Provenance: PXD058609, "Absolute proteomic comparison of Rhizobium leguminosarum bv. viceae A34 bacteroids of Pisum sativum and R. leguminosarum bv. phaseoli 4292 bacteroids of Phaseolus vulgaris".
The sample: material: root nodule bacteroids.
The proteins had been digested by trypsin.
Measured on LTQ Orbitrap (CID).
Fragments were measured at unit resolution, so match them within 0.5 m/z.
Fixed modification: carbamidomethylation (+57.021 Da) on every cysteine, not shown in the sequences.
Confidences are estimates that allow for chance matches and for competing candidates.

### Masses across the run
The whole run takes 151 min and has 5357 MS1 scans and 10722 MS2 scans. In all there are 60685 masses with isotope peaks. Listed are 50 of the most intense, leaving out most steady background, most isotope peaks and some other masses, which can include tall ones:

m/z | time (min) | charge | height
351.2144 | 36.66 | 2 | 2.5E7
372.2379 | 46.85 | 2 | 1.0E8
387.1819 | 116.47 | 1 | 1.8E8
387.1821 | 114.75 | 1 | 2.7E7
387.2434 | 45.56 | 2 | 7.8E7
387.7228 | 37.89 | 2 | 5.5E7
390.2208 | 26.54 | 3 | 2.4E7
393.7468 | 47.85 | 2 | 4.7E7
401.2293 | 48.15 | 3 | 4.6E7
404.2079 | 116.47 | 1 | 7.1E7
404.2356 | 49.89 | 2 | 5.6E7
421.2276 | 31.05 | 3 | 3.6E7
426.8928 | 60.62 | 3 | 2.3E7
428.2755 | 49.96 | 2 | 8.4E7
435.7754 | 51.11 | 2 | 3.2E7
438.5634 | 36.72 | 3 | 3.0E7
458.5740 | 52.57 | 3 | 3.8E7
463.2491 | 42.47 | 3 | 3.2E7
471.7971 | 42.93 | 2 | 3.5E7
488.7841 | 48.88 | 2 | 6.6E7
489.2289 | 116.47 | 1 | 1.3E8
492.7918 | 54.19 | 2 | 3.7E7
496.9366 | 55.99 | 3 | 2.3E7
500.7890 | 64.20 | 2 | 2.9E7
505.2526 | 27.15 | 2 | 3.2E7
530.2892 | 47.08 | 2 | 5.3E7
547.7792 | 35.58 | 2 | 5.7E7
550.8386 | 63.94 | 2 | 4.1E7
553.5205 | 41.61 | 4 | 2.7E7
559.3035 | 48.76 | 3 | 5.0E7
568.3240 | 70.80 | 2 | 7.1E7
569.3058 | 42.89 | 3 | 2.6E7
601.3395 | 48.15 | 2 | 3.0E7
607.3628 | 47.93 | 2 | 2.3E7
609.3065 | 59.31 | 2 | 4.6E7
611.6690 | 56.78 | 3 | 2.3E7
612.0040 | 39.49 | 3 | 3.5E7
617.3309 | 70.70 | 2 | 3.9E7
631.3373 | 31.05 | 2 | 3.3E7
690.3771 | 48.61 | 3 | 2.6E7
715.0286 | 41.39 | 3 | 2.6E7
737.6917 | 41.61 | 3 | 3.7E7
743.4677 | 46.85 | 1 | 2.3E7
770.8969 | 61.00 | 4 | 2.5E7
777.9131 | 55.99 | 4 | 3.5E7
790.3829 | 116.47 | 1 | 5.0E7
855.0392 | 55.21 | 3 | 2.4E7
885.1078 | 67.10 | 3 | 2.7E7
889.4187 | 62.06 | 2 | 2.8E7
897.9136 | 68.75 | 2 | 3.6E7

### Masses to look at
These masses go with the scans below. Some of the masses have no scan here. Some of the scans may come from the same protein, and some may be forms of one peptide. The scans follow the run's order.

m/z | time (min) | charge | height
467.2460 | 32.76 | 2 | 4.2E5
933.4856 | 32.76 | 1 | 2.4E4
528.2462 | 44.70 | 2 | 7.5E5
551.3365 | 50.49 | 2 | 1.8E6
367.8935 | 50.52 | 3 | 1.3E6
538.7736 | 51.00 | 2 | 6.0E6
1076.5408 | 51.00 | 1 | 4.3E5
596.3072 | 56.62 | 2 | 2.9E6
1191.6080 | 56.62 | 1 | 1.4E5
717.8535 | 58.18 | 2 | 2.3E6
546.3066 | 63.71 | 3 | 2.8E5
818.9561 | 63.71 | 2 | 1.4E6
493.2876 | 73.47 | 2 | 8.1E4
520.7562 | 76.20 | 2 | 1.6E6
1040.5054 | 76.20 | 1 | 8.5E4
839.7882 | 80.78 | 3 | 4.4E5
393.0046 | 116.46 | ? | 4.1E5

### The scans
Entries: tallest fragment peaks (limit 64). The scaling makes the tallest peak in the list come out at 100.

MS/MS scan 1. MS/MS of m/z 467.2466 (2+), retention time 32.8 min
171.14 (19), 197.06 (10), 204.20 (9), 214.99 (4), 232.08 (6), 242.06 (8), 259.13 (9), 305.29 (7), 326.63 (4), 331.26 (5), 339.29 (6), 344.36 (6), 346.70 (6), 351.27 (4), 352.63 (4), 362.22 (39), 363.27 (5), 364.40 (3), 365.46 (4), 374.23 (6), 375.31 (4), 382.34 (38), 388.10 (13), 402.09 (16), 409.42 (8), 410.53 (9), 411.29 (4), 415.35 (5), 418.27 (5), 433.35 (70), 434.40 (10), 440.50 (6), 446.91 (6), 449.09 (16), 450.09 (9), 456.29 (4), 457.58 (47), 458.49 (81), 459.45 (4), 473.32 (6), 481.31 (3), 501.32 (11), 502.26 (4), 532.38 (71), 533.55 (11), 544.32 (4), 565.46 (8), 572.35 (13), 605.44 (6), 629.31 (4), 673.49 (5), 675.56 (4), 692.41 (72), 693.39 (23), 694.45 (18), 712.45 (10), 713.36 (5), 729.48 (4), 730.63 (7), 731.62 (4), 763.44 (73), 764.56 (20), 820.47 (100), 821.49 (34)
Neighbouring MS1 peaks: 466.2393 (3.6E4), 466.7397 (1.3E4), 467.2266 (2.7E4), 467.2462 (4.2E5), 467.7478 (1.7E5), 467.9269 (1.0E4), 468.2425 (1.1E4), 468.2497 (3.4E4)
Peak identities: y9 = 820.47 | prec-H2O++ = 458.49 | y8 = 763.44 | y7 = 692.41 | y6 = 532.38 | y5 = 433.35 | y4 = 362.22 | y8++ = 382.34 | y9 isotope = 821.49 | y7 isotope = 693.39 | y8 isotope = 764.56 | b2 = 171.14 | b6 = 572.35 | b5 = 501.32 | y6 isotope = 533.55 | b8-H2O = 712.45 | y5 isotope = 434.40 | y2 = 204.20 | b3 = 242.06 | y3 = 305.29 | a4 = 374.23 | a5 = 473.32 | y7++ = 346.70 | y5-H2O = 415.35 | b8-H2O isotope = 713.36 | y4 isotope = 363.27 | b7 = 629.31 | b5 isotope = 502.26 | a6 = 544.32
Best match: IGACVAGTGK
Confidence: near certain, 99%
From: 2-hydroxyhepta-2,4-diene-1,7-dioate isomerase (A4A59_07605, A0A154IR82)

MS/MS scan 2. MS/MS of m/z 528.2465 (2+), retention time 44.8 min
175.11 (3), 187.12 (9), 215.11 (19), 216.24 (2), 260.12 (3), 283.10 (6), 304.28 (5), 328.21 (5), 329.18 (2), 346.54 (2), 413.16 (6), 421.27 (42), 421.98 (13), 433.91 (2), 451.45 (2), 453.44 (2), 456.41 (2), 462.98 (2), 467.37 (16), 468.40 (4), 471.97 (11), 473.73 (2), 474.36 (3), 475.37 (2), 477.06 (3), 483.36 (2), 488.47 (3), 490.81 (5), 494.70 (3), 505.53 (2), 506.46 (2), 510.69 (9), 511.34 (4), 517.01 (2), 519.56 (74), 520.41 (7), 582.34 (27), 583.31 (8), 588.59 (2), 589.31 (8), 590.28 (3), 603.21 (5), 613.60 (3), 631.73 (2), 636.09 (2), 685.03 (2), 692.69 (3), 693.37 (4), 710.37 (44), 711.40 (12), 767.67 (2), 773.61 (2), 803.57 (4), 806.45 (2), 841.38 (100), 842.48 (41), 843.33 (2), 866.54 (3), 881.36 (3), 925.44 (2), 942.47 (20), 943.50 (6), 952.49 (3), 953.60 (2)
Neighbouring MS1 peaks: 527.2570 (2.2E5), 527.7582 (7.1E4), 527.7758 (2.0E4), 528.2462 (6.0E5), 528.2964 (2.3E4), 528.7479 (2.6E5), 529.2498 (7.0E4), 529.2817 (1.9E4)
Peak identities: y6 = 841.38 | prec-H2O++ = 519.56 | y5 = 710.37 | y6++ = 421.27 | y6 isotope = 842.48 | y4 = 582.34 | y7 = 942.47 | b2 = 215.11 | y3 = 467.37 | y5 isotope = 711.40 | y7++ = 471.97 | a2 = 187.12 | y4 isotope = 583.31 | b5 = 589.31 | y7 isotope = 943.50 | b3-H2O = 328.21 | y2 = 304.28 | y3 isotope = 468.40 | y5-NH3 = 693.37 | y1 = 175.11 | b4 = 474.36 | b7 = 881.36 | b5 isotope = 590.28
Best match: ITMQDYER
Confidence: near certain, 99%
From: Uncharacterized protein (BA011_04395, A0A1B1C5P5)

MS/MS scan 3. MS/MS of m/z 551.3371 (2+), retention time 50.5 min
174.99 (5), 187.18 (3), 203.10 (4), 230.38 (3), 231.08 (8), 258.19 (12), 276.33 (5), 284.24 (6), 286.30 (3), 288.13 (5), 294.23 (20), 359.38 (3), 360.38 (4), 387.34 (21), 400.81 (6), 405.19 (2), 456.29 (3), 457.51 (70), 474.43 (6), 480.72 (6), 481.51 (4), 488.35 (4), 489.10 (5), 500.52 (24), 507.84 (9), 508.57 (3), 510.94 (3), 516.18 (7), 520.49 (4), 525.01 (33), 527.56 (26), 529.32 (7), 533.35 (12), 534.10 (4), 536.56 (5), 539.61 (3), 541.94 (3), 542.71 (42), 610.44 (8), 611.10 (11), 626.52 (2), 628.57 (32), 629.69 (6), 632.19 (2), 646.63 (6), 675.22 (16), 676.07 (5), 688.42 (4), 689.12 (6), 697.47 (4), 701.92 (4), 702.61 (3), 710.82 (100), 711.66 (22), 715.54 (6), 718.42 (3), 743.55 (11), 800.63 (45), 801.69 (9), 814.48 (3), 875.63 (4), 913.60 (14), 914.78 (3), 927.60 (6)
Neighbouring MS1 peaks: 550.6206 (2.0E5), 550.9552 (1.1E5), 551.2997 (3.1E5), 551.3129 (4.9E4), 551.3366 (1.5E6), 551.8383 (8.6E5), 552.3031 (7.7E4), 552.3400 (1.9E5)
Peak identities: y8++ = 457.51 | y7 = 800.63 | prec-H2O++ = 542.71 | y5 = 628.57 | y4 = 500.52 | y3 = 387.34 | y8 = 913.60 | y6 = 743.55 | y9++ = 507.84 | y7 isotope = 801.69 | b7 = 715.54 | b3-H2O = 284.24 | b5 = 474.43 | y5 isotope = 629.69 | b9 = 927.60 | b7-H2O = 697.47 | b8 = 814.48 | y8 isotope = 914.78 | b5-H2O = 456.29 | b4 = 359.38
Best match: STLGDKIVIR
Confidence: near certain, 99%
From: Extracellular solute-binding protein (GUK36_11370, A0A6P0DAD3)

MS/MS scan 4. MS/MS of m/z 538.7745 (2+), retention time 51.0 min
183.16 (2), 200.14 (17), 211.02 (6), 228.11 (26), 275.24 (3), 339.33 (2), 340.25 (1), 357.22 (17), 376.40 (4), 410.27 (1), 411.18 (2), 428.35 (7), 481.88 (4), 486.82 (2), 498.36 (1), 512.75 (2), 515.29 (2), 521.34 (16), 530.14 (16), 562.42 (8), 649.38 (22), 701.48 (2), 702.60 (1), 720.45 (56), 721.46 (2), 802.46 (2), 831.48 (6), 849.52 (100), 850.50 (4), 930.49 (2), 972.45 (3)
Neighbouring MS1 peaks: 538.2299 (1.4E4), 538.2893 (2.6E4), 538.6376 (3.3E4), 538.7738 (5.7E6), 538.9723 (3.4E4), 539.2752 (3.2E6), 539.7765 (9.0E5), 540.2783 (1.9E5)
Peak identities: y8 = 849.52 | y7 = 720.45 | b2 = 228.11 | y6 = 649.38 | b3 = 357.22 | a2 or y2-H2O = 200.14 | prec-H2O++ = 530.14 | y5 = 562.42 | b4 = 428.35 | y9++ = 481.88 | y4 = 376.40 | y8 isotope = 850.50 | y3 = 275.24 | b5 = 515.29 | b9 = 930.49 | b7 = 802.46 | y7 isotope = 721.46 | b6 = 701.48 | b4-H2O = 410.27
Best match: NLEASWTGAK
Confidence: near certain, 99%
From: Extracellular solute-binding protein (GUK36_11370, A0A6P0DAD3)

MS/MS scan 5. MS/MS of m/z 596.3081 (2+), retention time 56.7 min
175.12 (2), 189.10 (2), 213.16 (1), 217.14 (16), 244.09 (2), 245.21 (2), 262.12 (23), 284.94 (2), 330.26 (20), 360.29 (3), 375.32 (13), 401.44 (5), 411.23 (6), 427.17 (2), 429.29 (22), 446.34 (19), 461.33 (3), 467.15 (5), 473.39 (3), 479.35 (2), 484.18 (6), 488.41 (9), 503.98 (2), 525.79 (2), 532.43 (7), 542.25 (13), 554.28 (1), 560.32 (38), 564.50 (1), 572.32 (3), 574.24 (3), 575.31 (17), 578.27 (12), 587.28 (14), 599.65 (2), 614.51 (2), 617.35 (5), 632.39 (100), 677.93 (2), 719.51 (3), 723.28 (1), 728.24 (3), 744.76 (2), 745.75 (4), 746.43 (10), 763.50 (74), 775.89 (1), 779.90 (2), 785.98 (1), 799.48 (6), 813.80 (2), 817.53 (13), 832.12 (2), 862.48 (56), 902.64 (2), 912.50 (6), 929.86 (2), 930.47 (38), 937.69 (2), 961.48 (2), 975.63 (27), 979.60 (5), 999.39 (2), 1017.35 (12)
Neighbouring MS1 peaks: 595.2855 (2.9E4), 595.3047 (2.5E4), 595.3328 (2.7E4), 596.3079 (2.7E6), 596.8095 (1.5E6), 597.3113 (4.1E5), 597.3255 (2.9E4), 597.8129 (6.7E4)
Peak identities: y6 = 632.39 | y7 = 763.50 | y8 = 862.48 | b5 = 560.32 | b9 = 930.47 | y9 = 975.63 | y2 = 262.12 | b4 = 429.29 | b3 = 330.26 | y4 = 446.34 | y5 = 575.31 | b2 = 217.14 | prec-H2O++ = 587.28 | y3 = 375.32 | b5-H2O = 542.25 | b8 = 817.53 | b7 = 746.43 | y9++ = 488.41 | b9-H2O = 912.50 | b4-H2O = 411.23 | b8-H2O = 799.48 | b6 = 617.35 | a4 = 401.44 | y1 = 175.12 | a2 = 189.10
Best match: SEIVMGEALSR
Confidence: near certain, 99%
From: Aldo/keto reductase (GR257_01345, A0A7K3V9V7)

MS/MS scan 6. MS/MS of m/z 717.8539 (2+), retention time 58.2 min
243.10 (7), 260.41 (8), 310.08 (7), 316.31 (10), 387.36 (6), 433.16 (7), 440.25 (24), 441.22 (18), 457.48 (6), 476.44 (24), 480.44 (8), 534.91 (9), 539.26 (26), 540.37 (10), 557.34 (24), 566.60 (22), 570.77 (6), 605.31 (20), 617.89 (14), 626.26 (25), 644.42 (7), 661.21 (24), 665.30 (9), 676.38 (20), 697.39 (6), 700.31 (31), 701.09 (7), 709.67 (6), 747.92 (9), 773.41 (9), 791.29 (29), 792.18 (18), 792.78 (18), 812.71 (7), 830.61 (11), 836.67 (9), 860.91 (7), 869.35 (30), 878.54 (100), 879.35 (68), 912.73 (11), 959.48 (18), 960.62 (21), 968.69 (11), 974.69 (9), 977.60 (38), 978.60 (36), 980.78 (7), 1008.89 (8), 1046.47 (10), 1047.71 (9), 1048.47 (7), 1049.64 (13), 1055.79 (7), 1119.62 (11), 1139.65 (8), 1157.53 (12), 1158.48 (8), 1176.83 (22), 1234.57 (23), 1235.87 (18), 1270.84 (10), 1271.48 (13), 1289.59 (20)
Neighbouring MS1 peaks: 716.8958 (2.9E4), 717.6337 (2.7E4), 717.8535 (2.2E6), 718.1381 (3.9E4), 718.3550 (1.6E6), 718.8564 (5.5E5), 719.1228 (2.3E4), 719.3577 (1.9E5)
Peak identities: y8 = 878.54 | y8 isotope = 879.35 | y9 = 977.60 | y7 = 791.29 | b6-H2O = 539.26 | b7-H2O = 626.26 | b5-H2O = 440.25 | b6 = 557.34 | y4 = 476.44 | y12 = 1234.57 | y5 = 605.31 | y6 = 676.38 | y7 isotope = 792.18 | b10 = 959.48 | y12++ = 617.89 | b12-H2O = 1157.53 | y11 = 1119.62 | b6-H2O isotope = 540.37 | b11 = 1046.47 | b3 = 316.31 | y7-H2O = 773.41 | b12-H2O isotope = 1158.48 | y2-NH3 = 243.10 | b7 = 644.42
Best match: TVDAAVSDAESELK
Confidence: near certain, 99%
From: Extracellular solute-binding protein (GUK36_11370, A0A6P0DAD3)

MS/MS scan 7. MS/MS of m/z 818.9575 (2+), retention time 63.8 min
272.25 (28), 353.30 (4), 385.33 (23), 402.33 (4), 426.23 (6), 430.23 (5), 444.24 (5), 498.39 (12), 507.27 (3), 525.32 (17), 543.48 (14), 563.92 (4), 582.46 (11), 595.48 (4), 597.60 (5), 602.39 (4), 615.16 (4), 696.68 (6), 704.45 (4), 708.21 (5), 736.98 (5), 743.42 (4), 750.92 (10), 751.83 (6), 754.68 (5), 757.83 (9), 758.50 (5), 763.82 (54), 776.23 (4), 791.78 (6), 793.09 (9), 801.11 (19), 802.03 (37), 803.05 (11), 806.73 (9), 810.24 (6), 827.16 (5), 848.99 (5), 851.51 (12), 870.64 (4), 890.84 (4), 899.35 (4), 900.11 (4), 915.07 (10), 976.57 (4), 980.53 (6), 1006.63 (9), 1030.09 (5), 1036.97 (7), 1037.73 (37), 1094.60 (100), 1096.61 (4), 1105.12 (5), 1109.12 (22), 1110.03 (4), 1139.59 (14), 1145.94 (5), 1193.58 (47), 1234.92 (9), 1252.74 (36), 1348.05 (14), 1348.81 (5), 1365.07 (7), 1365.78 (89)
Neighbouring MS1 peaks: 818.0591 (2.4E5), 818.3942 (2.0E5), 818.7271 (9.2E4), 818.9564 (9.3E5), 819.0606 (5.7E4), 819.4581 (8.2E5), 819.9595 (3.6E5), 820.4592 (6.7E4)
Peak identities: y10 = 1094.60 | b14 = 1365.78 | y11 = 1193.58 | y9 = 1037.73 | b13 = 1252.74 | y2 = 272.25 | y3 = 385.33 | b6-H2O = 525.32 | b12 = 1139.59 | b6 = 543.48 | y4 = 498.39 | b7-H2O = 582.46 | b5-H2O = 426.23 | b5 = 444.24
Best match: ATSAIVGPNDNVIIPR
Confidence: very likely, 90%
From: 2-hydroxyhepta-2,4-diene-1,7-dioate isomerase (A4A59_07605, A0A154IR82)

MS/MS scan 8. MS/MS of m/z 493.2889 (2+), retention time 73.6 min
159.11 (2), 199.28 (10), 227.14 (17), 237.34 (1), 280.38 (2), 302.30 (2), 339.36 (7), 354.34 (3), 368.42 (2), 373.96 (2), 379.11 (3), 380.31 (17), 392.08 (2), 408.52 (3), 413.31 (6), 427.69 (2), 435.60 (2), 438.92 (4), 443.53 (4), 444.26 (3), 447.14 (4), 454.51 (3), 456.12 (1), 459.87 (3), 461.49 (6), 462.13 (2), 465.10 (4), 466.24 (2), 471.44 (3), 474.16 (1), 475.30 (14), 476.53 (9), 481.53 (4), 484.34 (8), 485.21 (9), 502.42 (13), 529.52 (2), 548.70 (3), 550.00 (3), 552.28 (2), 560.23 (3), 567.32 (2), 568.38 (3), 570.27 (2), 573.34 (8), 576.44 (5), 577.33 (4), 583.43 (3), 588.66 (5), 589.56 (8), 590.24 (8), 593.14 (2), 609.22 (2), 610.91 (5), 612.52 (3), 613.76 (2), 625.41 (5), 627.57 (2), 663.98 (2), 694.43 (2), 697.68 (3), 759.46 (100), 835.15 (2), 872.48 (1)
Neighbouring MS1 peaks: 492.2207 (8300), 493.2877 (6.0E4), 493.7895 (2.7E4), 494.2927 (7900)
Peak identities: y6 = 759.46 | y6++ = 380.31 | b2 = 227.14 | y4 = 502.42 | a2 = 199.28 | y5 = 573.34 | b3 = 413.31
Best match: LIWAPVMR
Confidence: likely, 70%
Lower-ranked matches: anything else (long shot, 30%)
From: Semialdehyde dehydrogenase (A4A59_13035, A0A154INB8), if the peptide is right

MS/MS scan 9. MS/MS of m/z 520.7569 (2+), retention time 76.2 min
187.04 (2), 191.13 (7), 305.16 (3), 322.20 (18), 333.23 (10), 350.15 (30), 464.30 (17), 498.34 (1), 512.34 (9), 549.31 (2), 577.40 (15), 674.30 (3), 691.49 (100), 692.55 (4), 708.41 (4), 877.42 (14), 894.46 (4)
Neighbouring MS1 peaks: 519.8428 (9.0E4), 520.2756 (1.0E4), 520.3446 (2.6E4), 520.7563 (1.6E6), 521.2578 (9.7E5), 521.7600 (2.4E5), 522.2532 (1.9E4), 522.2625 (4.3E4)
Peak identities: y5 = 691.49 | b2 = 350.15 | a2 = 322.20 | y3 or b3 = 464.30 | y4 = 577.40 | y6 or b6-NH3 = 877.42 | y2 = 333.23 | b6 = 894.46 | y5 isotope = 692.55 | b5 = 708.41 | y5-NH3 = 674.30 | a4 = 549.31
Best match: YWNIMWK
Confidence: near certain, 99%
From: Extracellular solute-binding protein (GUK36_11370, A0A6P0DAD3)

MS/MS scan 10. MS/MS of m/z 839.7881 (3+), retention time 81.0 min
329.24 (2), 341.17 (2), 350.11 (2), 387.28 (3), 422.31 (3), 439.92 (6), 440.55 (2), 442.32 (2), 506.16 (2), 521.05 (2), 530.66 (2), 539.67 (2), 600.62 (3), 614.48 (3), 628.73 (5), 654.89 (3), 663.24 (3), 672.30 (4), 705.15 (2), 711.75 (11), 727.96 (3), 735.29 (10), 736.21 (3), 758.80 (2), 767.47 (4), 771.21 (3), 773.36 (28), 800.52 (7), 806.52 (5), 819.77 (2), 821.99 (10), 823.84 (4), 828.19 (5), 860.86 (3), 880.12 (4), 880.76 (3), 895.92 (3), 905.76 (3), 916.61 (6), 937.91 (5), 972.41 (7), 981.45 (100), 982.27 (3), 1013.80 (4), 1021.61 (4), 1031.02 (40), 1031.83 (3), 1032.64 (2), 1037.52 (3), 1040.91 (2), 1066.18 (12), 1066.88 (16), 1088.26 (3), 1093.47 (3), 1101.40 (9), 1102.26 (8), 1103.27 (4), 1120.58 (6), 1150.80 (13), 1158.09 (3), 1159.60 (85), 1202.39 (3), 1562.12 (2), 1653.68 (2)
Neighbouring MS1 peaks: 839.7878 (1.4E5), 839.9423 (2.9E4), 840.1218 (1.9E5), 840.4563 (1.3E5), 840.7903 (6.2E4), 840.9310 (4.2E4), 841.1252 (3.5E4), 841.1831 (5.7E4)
Peak identities: y18++ = 981.45 | y22++ = 1159.60 | y19++ = 1031.02 | y22+++ = 773.36 | b21++ or y20++ = 1066.18 | y21++ or y10 = 1101.40 | y7 = 800.52 | y16++ = 880.12
Best match: TVDAAVSDAESELKSTLGDKIVIR
Confidence: near certain, 99%
From: Extracellular solute-binding protein (GUK36_11370, A0A6P0DAD3)

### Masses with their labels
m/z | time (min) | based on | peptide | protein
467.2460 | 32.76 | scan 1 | IGACVAGTGK | 2-hydroxyhepta-2,4-diene-1,7-dioate isomerase (A0A154IR82)
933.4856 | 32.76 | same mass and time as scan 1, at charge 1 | IGACVAGTGK | 2-hydroxyhepta-2,4-diene-1,7-dioate isomerase (A0A154IR82)
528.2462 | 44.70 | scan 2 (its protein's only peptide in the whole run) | ITMQDYER | Uncharacterized protein (A0A1B1C5P5) (rests on one peptide)
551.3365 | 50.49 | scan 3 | STLGDKIVIR | Extracellular solute-binding protein (A0A6P0DAD3)
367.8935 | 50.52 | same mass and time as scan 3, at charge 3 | STLGDKIVIR | Extracellular solute-binding protein (A0A6P0DAD3)
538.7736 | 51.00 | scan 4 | NLEASWTGAK | Extracellular solute-binding protein (A0A6P0DAD3)
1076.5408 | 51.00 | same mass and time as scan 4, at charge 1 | NLEASWTGAK | Extracellular solute-binding protein (A0A6P0DAD3)
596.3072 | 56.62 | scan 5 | SEIVMGEALSR | Aldo/keto reductase (A0A7K3V9V7)
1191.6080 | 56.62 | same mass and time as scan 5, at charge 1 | SEIVMGEALSR | Aldo/keto reductase (A0A7K3V9V7)
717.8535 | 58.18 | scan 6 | TVDAAVSDAESELK | Extracellular solute-binding protein (A0A6P0DAD3)
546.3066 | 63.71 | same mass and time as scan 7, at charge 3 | ATSAIVGPNDNVIIPR | 2-hydroxyhepta-2,4-diene-1,7-dioate isomerase (A0A154IR82)
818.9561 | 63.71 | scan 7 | ATSAIVGPNDNVIIPR | 2-hydroxyhepta-2,4-diene-1,7-dioate isomerase (A0A154IR82)
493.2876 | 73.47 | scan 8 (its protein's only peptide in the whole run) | LIWAPVMR (uncertain) | Semialdehyde dehydrogenase (A0A154INB8), if the peptide is right (rests on one peptide)
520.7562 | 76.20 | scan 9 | YWNIMWK | Extracellular solute-binding protein (A0A6P0DAD3)
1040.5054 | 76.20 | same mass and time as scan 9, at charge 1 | YWNIMWK | Extracellular solute-binding protein (A0A6P0DAD3)
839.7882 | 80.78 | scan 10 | TVDAAVSDAESELKSTLGDKIVIR | Extracellular solute-binding protein (A0A6P0DAD3)
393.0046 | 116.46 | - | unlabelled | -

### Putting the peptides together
- Scans 1 and 7: 2 peptides of 2-hydroxyhepta-2,4-diene-1,7-dioate isomerase (A4A59_07605, A0A154IR82). These scans cover residues 62-71 and 100-115 of its 280 residues.
- Scans 3, 4, 6, 9 and 10: 5 peptides of Extracellular solute-binding protein (GUK36_11370, A0A6P0DAD3). These scans cover residues 408-448 of its 448 residues.